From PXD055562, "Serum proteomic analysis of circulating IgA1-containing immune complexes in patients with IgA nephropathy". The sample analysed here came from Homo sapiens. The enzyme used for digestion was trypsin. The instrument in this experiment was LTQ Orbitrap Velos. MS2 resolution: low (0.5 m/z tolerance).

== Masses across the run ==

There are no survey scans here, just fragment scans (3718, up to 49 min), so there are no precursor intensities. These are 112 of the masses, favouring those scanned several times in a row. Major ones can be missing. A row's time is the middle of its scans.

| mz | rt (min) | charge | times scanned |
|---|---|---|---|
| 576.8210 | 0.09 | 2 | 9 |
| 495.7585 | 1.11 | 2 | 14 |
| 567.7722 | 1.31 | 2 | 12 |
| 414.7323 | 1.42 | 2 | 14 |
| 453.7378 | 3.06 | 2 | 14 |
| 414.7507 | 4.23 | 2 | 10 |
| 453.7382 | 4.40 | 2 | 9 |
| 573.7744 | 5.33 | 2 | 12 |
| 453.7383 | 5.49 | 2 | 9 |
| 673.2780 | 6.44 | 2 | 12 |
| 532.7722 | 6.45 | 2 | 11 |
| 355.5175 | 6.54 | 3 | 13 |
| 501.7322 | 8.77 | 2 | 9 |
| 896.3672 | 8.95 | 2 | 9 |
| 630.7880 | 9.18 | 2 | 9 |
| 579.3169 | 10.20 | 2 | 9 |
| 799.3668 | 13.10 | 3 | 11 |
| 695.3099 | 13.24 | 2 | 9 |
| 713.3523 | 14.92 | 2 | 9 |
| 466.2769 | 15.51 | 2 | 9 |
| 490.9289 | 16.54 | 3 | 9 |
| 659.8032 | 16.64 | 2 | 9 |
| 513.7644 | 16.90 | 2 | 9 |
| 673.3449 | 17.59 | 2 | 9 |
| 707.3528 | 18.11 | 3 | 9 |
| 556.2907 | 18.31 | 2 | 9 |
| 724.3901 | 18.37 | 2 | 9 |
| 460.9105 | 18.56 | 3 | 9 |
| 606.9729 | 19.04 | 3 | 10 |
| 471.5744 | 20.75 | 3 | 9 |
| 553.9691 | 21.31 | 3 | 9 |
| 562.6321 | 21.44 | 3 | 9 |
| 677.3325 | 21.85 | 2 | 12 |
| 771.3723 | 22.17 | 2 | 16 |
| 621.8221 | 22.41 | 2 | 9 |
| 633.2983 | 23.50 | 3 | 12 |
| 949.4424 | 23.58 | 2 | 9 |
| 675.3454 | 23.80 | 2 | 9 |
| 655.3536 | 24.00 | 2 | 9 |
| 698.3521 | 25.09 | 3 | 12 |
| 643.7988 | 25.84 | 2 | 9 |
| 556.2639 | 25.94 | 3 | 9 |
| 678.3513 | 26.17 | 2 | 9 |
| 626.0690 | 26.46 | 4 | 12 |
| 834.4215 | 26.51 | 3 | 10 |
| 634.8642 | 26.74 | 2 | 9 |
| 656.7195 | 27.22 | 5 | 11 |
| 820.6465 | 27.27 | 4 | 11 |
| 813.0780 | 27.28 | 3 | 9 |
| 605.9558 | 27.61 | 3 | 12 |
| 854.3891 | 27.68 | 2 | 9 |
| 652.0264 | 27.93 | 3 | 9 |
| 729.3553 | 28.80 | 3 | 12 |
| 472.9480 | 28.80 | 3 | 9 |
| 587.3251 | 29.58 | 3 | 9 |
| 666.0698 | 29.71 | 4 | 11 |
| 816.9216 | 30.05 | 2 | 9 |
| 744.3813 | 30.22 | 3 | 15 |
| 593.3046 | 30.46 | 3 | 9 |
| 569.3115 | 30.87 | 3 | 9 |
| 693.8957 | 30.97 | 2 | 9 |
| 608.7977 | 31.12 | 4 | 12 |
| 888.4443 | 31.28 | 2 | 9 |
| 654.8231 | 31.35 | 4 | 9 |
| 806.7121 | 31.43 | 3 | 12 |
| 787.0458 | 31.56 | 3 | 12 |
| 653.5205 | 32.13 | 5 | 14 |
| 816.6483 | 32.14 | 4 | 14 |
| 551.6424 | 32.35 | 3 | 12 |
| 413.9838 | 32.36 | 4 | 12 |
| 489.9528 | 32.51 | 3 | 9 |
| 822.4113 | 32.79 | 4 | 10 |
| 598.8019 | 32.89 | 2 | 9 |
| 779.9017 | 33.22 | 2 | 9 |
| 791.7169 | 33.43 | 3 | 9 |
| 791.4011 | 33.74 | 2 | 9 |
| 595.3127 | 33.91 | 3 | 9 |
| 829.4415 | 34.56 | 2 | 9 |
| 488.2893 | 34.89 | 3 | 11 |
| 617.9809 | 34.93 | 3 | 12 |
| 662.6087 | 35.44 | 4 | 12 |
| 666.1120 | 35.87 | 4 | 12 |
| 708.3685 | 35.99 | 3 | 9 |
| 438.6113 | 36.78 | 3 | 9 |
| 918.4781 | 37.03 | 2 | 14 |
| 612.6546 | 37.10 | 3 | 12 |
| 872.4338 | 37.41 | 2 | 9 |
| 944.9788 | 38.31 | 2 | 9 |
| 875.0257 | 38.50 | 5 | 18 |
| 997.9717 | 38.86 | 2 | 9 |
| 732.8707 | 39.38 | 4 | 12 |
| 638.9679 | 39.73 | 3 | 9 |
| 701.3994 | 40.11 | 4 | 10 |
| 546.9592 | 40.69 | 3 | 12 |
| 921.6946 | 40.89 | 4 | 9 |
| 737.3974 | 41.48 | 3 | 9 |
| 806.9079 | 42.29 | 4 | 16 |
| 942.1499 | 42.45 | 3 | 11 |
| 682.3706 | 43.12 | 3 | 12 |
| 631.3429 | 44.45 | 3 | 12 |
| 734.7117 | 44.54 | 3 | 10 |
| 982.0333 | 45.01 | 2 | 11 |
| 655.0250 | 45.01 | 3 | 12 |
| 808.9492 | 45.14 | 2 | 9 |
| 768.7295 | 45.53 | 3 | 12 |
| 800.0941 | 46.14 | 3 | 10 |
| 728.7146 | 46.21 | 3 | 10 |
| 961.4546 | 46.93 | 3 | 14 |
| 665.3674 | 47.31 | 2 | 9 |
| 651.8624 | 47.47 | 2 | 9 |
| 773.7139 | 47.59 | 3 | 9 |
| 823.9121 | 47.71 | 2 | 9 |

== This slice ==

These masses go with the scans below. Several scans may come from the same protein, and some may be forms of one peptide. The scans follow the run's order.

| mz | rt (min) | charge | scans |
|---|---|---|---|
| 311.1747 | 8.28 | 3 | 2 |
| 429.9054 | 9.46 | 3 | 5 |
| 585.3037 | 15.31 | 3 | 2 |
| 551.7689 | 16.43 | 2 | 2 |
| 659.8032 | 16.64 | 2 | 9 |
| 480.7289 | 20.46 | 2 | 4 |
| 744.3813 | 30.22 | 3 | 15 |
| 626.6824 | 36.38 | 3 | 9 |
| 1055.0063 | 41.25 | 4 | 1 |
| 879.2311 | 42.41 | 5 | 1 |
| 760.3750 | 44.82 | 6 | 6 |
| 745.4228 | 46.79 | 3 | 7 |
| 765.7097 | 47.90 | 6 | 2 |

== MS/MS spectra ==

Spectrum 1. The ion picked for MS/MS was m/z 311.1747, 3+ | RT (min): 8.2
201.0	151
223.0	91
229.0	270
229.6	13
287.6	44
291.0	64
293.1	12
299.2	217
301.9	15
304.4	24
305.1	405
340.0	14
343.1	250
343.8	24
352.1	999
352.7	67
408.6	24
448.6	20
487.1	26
Suggested sequence: DLEEVKAK
ID confidence: 98%
Next best: -
What each peak is:
223.0,y4++
287.6,y5++
352.1,y6++
408.6,y7++
229.0,b2+
487.1,b4+
343.1,y6-H2O++
201.0,a2+ or y2-NH3+
305.1,precursor-H2O+++

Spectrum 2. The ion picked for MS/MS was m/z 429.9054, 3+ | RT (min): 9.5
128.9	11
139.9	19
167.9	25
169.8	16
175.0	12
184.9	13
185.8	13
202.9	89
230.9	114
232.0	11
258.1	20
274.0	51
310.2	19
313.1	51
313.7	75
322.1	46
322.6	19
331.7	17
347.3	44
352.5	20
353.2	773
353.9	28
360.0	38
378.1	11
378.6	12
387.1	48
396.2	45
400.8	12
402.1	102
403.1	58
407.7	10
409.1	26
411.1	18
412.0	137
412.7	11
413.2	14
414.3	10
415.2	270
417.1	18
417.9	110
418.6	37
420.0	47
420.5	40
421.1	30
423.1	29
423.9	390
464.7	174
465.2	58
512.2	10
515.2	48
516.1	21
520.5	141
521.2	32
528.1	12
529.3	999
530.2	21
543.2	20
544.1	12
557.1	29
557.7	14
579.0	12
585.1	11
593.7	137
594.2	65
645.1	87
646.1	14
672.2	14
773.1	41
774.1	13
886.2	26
Suggested sequence: TVM(+15.99)GAAPELKVR
ID confidence: 50%
Next best: anything else [50%]
What each peak is:
402.1,y3+
515.2,y4+
258.1,y4++
593.7,y11++
202.9,b4++
773.1,b8+
886.2,b9+
557.1,b11++
423.9,precursor-H2O+++
516.1,y4+ 13C
774.1,b8+ 13C

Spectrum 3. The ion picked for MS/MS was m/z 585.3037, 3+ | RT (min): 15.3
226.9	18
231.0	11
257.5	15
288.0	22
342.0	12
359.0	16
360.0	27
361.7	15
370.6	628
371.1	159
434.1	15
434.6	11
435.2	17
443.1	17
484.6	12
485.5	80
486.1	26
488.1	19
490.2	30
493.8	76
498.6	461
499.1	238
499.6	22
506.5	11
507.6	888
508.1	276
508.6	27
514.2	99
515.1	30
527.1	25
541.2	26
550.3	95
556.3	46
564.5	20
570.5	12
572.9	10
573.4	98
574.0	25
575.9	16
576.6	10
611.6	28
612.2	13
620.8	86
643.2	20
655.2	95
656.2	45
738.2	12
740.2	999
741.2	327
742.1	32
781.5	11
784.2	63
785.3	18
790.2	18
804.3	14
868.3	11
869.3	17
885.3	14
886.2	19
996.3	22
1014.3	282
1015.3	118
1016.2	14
Suggested sequence: IWLQLCGAQEAVHSAK
ID confidence: 55%
Next best: DDTKAILEQISAHGQK [5%]; anything else [40%]
What each peak is under the best match:
371.1,y7++
499.1,y10++
507.6,b9++

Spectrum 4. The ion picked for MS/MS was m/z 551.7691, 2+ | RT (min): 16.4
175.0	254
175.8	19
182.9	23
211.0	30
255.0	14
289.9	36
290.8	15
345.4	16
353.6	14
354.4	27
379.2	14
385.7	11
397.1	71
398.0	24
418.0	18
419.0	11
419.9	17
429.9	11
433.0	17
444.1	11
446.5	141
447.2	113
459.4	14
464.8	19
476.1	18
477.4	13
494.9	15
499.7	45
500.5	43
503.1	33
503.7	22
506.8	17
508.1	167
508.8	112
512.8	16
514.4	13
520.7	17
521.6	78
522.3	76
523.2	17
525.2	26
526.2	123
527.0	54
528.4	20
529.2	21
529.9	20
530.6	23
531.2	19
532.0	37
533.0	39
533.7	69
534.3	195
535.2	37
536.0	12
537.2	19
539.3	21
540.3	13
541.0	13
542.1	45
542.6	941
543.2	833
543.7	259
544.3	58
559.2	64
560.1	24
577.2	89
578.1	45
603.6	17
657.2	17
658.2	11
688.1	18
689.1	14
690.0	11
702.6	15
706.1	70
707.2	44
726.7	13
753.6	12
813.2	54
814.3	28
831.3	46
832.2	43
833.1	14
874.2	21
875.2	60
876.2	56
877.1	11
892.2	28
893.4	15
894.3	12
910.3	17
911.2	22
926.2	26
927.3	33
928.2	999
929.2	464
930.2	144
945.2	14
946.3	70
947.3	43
Suggested sequence: no reliable match

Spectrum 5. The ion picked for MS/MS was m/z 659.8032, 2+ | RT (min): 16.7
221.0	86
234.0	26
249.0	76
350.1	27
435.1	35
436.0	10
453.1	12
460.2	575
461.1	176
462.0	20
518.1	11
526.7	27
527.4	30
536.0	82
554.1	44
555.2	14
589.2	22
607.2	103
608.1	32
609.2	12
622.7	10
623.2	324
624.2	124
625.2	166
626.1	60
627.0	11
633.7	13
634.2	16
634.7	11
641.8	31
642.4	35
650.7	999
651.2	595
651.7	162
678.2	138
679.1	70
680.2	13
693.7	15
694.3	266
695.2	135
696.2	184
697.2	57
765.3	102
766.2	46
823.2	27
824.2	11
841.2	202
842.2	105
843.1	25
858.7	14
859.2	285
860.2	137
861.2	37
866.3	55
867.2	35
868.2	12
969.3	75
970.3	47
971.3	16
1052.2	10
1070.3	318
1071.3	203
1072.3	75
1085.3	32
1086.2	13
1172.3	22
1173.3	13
Suggested sequence: TFTCTAAYPESK
ID confidence: 99%
Next best: -
What each peak is:
234.0,y2+
460.2,y4+
623.2,y5+
694.3,y6+
765.3,y7+
866.3,y8+
969.3,y9+
1070.3,y10+
249.0,b2+
350.1,b3+
453.1,b4+
554.1,b5+
625.2,b6+
696.2,b7+
859.2,b8+
1085.3,b10+
1172.3,b11+
526.7,y10-H2O++
435.1,b4-H2O+
607.2,b6-H2O+
678.2,b7-H2O+
841.2,b8-H2O+
221.0,a2+
536.0,y10++ or b5-H2O+
650.7,precursor-H2O++
436.0,b4-H2O+ 13C
461.1,y4+ 13C
555.2,b5+ 13C
608.1,b6-H2O+ 13C
624.2,y5+ 13C
626.1,b6+ 13C
679.1,b7-H2O+ 13C
695.2,y6+ 13C
697.2,b7+ 13C
766.2,y7+ 13C
842.2,b8-H2O+ 13C
860.2,b8+ 13C
867.2,y8+ 13C
970.3,y9+ 13C
1071.3,y10+ 13C
1086.2,b10+ 13C
1173.3,b11+ 13C

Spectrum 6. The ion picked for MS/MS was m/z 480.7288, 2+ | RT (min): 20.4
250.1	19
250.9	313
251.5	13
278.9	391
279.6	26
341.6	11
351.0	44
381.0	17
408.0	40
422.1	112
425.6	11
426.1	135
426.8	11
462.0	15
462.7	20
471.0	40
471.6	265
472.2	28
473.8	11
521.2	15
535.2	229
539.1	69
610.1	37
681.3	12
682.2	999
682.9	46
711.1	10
Suggested sequence: DYFIATCK
ID confidence: 99%
Next best: -
What each peak is:
351.0,y3+
422.1,y4+
535.2,y5+
682.2,y6+
278.9,b2+
426.1,b3+
539.1,b4+
610.1,b5+
408.0,b3-H2O+
250.9,a2+
471.6,precursor-H2O++

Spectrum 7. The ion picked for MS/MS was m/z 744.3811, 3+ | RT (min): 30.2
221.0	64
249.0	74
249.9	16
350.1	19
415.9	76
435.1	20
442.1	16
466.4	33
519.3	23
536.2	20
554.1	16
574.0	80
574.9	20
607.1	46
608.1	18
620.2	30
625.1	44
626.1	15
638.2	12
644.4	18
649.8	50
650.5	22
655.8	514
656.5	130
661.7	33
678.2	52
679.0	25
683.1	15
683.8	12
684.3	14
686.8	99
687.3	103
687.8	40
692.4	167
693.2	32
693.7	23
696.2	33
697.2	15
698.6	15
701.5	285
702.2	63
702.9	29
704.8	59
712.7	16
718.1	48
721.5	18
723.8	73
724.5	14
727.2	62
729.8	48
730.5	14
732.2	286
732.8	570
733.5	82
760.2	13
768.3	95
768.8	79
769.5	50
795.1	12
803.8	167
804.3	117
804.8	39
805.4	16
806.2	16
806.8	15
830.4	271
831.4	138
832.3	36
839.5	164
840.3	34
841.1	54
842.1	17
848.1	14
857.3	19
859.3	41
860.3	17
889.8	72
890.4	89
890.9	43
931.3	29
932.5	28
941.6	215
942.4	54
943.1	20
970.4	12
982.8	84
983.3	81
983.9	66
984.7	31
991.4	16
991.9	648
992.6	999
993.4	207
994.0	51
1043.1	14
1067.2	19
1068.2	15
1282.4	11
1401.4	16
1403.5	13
Compared with scan 5, this peptide measures about 912.53 Da heavier. The peaks in common include scan 5's b2+, b6+, b7+ and b8+.
Suggested sequence: TFTCTAAYPESKTPLTATLSK
ID confidence: 99%
Next best: -
What each peak is:
519.3,y5+
620.2,y6+
733.5,y7+
830.4,y8+
415.9,y8++
466.4,y9++
574.0,y11++
687.3,y13++
768.3,y14++
803.8,y15++
839.5,y16++
890.4,y17++
941.6,y18++
991.9,y19++
249.0,b2+
625.1,b6+
696.2,b7+
859.3,b8+
701.5,b13++
655.8,y19-H2O+++
435.1,b4-H2O+
692.4,b13-H2O++
221.0,a2+
983.3,y19-H2O++ or y19-NH3++
626.1,b6+ 13C
697.2,b7+ 13C
831.4,y8+ 13C
860.3,b8+ 13C

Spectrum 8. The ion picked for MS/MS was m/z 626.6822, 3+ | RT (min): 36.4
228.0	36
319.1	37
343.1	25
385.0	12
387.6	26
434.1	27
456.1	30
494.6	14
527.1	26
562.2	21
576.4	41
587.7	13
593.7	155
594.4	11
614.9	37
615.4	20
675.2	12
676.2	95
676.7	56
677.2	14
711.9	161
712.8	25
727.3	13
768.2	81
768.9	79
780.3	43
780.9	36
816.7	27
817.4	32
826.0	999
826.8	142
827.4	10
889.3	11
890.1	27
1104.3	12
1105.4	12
Suggested sequence: VKDLATVYVDVLKDSGR
ID confidence: 99%
Next best: -
What each peak is:
319.1,y3+
434.1,y4+
562.2,y5+
675.2,y6+
387.6,y7++
889.3,y8+
576.4,y10++
676.2,y12++
711.9,y13++
768.2,y14++
826.0,y15++
890.1,y16++
228.0,b2+
343.1,b3+
456.1,b4+
527.1,b5+
780.3,b14++

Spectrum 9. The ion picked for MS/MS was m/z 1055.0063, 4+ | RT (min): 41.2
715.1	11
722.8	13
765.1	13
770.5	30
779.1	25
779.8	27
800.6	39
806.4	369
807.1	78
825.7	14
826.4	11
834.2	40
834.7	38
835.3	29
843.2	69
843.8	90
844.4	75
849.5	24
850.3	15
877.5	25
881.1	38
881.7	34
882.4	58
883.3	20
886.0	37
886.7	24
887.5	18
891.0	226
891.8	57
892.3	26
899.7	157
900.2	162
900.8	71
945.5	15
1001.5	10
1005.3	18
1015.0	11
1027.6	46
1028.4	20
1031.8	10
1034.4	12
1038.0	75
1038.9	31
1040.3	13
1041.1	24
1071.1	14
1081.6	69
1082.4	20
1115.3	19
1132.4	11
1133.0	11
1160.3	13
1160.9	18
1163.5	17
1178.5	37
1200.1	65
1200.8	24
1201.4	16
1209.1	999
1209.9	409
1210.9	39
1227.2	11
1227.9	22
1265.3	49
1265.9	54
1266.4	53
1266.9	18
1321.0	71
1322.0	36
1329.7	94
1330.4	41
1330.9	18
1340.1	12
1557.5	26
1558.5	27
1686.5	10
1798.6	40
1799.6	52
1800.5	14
Suggested sequence: M(+15.99)NVVTSALEASGLGPSHLDM(+15.99)NYVLQQLANWQDAHYRR
ID confidence: 60%
Next best: anything else [40%]
What each peak is:
843.8,y13++
900.2,y14++
891.0,b18++
1329.7,b14-NH3+

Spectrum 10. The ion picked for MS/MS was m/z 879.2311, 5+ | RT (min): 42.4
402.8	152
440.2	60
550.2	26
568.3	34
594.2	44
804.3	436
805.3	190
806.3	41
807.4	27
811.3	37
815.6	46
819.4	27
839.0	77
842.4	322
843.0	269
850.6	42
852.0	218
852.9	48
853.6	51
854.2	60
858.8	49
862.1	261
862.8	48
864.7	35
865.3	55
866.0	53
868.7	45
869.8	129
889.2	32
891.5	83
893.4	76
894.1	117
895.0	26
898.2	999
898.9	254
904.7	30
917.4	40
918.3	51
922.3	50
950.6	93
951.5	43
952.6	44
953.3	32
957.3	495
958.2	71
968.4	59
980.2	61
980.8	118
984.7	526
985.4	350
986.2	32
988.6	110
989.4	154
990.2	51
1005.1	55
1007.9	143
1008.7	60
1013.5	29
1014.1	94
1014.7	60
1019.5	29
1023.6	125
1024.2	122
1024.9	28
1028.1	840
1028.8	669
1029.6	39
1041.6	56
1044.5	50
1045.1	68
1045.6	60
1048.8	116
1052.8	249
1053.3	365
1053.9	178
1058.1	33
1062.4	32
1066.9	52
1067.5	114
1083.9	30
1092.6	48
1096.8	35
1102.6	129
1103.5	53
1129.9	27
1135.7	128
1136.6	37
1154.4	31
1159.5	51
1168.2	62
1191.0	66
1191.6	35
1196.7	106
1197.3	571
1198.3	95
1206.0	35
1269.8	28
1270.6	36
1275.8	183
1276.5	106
Suggested sequence: RAMCWVSTISFM(+15.99)AAEEMHWPVPMKAIGAQNLLTM(+15.99)PGGVAK
ID confidence: 35%
Next best: RAMCWVSTISFMAAEEM(+15.99)HWPVPMKAIGAQNLLTM(+15.99)PGGVAK [25%]; RAMCWVSTISFMAAEEM(+15.99)HWPVPM(+15.99)KAIGAQNLLTMPGGVAK [10%]; RAMCWVSTISFM(+15.99)AAEEMHWPVPM(+15.99)KAIGAQNLLTMPGGVAK [5%]; anything else [25%]
What each peak is under the best match:
843.0,y17++
957.3,y19++
898.2,y25+++
988.6,y28+++
1135.7,b10+
980.8,b17++
1136.6,b10+ 13C

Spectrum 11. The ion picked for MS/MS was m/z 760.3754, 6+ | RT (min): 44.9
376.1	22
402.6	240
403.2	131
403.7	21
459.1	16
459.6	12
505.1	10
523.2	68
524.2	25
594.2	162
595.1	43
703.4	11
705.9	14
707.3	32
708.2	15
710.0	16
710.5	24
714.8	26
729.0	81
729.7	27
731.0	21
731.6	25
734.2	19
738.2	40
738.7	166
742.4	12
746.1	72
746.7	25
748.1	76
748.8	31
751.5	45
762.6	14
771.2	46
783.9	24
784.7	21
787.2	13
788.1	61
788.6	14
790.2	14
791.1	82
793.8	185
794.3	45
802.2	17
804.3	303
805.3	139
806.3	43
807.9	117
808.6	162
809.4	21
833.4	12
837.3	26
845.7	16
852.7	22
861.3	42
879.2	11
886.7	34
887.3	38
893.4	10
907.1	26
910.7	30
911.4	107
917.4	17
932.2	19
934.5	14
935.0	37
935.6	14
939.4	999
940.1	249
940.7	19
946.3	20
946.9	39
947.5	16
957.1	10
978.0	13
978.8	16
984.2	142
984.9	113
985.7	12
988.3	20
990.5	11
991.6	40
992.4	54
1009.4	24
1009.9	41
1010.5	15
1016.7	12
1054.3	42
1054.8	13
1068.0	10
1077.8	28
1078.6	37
Suggested sequence: DIM(+15.99)EKLDQQIPPRPFTHVNTTTSATHSTATILNPQDTYCR
ID confidence: 90%
Next best: -
What each peak is:
376.1,b3+
861.3,b7+
791.1,b13++

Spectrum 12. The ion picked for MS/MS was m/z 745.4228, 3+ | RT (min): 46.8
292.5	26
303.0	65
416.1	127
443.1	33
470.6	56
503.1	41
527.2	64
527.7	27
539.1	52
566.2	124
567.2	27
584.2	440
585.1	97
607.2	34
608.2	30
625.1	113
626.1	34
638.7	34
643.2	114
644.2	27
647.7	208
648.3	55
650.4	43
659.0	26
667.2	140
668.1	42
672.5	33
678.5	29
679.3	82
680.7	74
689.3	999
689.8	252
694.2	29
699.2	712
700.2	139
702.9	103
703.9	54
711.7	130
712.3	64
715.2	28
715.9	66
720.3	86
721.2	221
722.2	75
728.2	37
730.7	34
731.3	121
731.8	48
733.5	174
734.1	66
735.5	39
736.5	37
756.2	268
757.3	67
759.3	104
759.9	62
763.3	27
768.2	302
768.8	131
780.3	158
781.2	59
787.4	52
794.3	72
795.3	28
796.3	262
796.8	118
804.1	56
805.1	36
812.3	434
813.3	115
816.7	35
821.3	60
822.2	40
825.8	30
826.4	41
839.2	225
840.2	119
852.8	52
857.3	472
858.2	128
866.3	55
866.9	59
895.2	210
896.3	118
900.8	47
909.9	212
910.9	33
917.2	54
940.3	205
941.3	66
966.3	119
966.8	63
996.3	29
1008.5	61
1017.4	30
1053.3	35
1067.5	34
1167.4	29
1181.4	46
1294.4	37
Suggested sequence: GSRPQGPFLIADKWPALPRK
ID confidence: 80%
Next best: anything else [20%]
What each peak is:
584.2,y5+
647.7,y11++
940.3,b9+
566.2,b6-NH3+ or y5-H2O+
585.1,y5+ 13C
941.3,b9+ 13C

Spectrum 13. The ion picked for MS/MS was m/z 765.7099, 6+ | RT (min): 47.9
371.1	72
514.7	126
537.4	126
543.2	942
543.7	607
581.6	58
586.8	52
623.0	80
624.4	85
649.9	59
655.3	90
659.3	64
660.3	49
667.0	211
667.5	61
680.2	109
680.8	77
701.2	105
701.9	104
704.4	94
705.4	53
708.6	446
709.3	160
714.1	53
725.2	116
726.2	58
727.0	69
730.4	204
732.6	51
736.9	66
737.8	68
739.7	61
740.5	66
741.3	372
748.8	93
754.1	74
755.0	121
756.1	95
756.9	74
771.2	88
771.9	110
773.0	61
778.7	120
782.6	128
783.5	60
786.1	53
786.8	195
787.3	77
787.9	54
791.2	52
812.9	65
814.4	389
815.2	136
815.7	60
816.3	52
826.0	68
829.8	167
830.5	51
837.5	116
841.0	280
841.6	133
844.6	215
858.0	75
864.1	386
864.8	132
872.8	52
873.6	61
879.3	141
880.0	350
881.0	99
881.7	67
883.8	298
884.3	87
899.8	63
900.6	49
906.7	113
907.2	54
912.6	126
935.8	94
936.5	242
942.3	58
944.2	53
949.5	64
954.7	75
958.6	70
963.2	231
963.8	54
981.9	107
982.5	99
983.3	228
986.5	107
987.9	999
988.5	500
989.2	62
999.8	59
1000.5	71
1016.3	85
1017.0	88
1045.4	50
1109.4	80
Suggested sequence: IFVGLCQVGAWGCFDEFNRLEERM(+15.99)LSAVSQQVQCIQEALR
ID confidence: 60%
Next best: anything else [40%]
What each peak is:
701.9,y12++
906.7,y23+++
988.5,b10+
741.3,b14++

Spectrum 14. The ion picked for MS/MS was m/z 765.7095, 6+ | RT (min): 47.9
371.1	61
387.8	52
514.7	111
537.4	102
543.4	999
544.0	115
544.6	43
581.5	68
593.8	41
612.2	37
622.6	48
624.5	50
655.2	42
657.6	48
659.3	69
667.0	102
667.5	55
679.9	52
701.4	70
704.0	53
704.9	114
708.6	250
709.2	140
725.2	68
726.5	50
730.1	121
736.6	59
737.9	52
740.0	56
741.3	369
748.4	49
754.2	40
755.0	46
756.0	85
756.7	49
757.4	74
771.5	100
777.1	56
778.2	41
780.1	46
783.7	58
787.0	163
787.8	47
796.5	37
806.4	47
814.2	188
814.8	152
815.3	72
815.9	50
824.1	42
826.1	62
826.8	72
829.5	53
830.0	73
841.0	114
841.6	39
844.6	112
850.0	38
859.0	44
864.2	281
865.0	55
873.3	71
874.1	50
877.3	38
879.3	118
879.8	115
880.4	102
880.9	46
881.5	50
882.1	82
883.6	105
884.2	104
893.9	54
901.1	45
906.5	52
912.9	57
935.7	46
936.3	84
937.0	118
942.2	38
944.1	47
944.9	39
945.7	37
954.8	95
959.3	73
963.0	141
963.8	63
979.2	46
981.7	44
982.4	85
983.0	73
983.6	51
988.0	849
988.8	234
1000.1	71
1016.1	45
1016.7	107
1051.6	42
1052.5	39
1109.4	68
Suggested sequence: IFVGLCQVGAWGCFDEFNRLEERM(+15.99)LSAVSQQVQCIQEALR
ID confidence: 50%
Next best: anything else [50%]
What each peak is:
787.0,y14++
741.3,b14++

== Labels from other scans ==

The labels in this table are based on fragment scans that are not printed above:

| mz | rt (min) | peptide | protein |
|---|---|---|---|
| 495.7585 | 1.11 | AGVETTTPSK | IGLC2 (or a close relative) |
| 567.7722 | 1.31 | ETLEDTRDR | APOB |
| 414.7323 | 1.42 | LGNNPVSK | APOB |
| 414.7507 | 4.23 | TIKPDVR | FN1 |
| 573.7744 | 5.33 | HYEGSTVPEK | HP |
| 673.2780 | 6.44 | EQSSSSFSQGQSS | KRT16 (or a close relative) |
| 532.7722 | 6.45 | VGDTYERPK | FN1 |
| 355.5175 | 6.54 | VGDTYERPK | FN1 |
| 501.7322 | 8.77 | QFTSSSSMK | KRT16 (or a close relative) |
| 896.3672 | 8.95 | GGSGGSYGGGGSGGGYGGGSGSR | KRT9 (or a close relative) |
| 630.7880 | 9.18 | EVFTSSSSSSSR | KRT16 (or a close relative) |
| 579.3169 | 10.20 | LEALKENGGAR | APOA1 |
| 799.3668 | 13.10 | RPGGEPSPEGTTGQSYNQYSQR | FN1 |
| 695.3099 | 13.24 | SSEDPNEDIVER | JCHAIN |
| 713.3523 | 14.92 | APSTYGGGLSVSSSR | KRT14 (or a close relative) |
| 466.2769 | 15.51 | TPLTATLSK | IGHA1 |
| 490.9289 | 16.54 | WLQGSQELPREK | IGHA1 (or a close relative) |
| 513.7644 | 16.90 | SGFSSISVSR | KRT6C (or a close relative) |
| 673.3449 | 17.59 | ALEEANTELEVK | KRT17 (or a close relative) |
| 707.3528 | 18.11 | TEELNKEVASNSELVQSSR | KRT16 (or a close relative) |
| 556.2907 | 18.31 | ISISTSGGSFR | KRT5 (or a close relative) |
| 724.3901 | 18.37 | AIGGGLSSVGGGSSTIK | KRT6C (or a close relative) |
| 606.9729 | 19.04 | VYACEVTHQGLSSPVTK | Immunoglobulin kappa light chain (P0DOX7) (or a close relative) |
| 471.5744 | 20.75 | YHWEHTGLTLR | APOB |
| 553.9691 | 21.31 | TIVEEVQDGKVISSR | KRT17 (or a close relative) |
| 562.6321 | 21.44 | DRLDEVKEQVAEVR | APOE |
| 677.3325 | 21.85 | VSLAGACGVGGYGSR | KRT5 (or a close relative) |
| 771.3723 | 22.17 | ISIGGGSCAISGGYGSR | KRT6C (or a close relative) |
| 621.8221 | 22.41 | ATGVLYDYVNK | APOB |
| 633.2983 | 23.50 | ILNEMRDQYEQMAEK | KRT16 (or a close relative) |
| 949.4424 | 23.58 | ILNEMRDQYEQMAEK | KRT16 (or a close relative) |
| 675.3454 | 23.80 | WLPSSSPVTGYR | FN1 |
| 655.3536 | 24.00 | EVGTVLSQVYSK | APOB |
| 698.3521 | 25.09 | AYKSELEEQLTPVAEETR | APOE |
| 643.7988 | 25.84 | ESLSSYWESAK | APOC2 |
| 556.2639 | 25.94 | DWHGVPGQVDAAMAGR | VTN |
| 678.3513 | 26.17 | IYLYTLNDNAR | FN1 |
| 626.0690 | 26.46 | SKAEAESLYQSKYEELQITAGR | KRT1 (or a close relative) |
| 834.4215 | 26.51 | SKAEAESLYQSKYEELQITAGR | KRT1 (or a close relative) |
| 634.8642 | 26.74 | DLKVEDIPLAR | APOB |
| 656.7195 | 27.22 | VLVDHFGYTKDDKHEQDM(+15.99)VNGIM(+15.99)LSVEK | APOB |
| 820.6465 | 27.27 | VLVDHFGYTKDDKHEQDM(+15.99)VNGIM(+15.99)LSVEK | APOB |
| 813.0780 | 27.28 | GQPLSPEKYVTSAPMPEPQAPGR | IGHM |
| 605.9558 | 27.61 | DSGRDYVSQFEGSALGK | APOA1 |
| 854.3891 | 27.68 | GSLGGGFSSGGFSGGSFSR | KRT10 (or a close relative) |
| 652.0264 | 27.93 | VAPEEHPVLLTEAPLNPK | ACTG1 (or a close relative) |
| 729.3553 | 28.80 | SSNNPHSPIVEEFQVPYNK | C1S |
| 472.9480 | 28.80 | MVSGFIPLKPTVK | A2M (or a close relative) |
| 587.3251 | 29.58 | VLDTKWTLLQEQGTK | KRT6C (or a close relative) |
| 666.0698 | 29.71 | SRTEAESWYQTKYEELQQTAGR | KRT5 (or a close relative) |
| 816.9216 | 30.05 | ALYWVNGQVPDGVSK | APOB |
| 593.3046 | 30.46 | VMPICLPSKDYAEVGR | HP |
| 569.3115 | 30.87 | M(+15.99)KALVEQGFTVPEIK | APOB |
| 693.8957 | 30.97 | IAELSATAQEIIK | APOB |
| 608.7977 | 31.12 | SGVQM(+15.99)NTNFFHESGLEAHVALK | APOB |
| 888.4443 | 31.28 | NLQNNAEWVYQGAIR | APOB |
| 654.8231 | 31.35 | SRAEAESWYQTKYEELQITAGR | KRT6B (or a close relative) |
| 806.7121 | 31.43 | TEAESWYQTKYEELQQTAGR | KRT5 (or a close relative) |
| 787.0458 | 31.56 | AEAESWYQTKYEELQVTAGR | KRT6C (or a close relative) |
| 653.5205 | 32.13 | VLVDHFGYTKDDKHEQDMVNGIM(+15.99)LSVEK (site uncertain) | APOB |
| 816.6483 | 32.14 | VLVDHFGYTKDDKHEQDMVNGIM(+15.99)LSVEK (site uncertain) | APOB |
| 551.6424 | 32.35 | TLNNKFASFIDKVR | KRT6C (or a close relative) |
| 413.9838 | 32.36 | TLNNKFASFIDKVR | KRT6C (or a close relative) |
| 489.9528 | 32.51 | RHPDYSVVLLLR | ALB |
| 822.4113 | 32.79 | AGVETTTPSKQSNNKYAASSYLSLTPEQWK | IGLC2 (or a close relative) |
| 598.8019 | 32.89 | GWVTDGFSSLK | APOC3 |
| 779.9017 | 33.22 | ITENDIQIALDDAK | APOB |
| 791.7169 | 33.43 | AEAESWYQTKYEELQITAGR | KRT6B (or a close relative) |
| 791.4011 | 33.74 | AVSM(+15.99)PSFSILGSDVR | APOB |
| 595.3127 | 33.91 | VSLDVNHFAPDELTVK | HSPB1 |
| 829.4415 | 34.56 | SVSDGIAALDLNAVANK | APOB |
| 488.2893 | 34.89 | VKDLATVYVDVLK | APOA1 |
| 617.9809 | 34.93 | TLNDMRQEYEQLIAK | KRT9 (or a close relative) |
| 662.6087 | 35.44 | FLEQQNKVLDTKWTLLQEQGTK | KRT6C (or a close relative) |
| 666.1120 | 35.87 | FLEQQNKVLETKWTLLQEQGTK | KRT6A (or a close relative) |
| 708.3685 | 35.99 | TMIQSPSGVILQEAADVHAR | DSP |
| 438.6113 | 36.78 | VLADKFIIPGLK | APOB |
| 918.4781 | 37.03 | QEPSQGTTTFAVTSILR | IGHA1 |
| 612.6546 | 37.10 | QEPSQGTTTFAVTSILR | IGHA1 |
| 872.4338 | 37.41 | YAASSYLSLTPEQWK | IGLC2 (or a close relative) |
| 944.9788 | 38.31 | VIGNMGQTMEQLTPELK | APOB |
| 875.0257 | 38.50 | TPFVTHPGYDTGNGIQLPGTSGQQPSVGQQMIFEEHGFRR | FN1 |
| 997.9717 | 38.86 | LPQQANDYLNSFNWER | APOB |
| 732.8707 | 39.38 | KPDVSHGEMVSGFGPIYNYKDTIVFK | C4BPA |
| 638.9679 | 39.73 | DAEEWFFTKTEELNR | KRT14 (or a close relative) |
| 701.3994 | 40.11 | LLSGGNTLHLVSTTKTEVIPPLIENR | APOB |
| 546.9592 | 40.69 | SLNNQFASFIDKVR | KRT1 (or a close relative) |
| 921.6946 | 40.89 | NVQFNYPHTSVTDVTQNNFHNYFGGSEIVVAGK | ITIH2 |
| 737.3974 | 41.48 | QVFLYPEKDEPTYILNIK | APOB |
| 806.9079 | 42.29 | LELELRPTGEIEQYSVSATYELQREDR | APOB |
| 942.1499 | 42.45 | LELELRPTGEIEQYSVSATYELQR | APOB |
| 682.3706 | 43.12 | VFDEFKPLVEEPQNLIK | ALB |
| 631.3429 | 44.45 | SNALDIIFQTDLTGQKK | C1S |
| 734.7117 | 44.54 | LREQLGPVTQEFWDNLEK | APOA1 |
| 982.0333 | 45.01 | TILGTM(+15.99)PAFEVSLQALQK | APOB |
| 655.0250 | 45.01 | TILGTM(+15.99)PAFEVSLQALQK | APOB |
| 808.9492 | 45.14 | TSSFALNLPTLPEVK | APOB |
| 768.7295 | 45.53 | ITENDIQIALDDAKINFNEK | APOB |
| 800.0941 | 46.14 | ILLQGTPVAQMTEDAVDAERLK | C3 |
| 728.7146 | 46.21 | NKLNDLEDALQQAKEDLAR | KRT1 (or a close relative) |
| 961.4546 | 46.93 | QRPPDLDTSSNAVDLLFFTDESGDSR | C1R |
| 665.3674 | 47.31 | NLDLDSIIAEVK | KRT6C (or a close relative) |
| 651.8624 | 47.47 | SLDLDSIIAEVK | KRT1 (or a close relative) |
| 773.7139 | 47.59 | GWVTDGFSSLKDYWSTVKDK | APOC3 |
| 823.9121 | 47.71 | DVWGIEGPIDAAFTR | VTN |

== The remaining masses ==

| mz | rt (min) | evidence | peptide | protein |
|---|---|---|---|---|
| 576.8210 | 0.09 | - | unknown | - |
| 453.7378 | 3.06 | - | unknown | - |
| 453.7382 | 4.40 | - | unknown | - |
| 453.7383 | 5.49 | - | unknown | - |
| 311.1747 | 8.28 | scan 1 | DLEEVKAK | APOA1 |
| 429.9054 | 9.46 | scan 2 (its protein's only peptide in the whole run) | TVM(+15.99)GAAPELKVR (only a guess) | HEATR5B, if the peptide is right (rests on one peptide) |
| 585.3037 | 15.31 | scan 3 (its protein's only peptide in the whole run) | IWLQLCGAQEAVHSAK (uncertain) | N4BP1, if the peptide is right (rests on one peptide) |
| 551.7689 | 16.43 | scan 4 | unknown | - |
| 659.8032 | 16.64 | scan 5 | TFTCTAAYPESK | IGHA1 |
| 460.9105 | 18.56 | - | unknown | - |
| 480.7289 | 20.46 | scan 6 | DYFIATCK | C1R |
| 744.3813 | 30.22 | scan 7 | TFTCTAAYPESKTPLTATLSK | IGHA1 |
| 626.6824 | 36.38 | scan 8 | VKDLATVYVDVLKDSGR | APOA1 |
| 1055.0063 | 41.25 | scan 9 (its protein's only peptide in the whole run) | M(+15.99)NVVTSALEASGLGPSHLDM(+15.99)NYVLQQLANWQDAHYRR (uncertain) | HAP1, if the peptide is right (rests on one peptide) |
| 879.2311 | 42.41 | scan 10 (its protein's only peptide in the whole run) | RAMCWVSTISFM(+15.99)AAEEMHWPVPMKAIGAQNLLTM(+15.99)PGGVAK (only a guess) | SH3BP2, if the peptide is right (rests on one peptide) |
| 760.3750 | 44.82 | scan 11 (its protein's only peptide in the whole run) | DIM(+15.99)EKLDQQIPPRPFTHVNTTTSATHSTATILNPQDTYCR | NXPE2 (rests on one peptide) |
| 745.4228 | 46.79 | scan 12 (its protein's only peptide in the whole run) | GSRPQGPFLIADKWPALPRK (uncertain) | MMP9, if the peptide is right (rests on one peptide) |
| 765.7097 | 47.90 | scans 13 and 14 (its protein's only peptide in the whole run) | IFVGLCQVGAWGCFDEFNRLEERM(+15.99)LSAVSQQVQCIQEALR (uncertain) | DYNC1H1, if the peptide is right (rests on one peptide) |

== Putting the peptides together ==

- Scans 1 and 8: 2 peptides of Apolipoprotein A-I (APOA1, P02647). These scans cover residues 35-51 and 113-120 of its 267 residues.
- Scans 5 and 7: 2 peptides of Immunoglobulin heavy constant alpha 1 (IGHA1, P01876). These scans cover residues 201-221 of its 398 residues.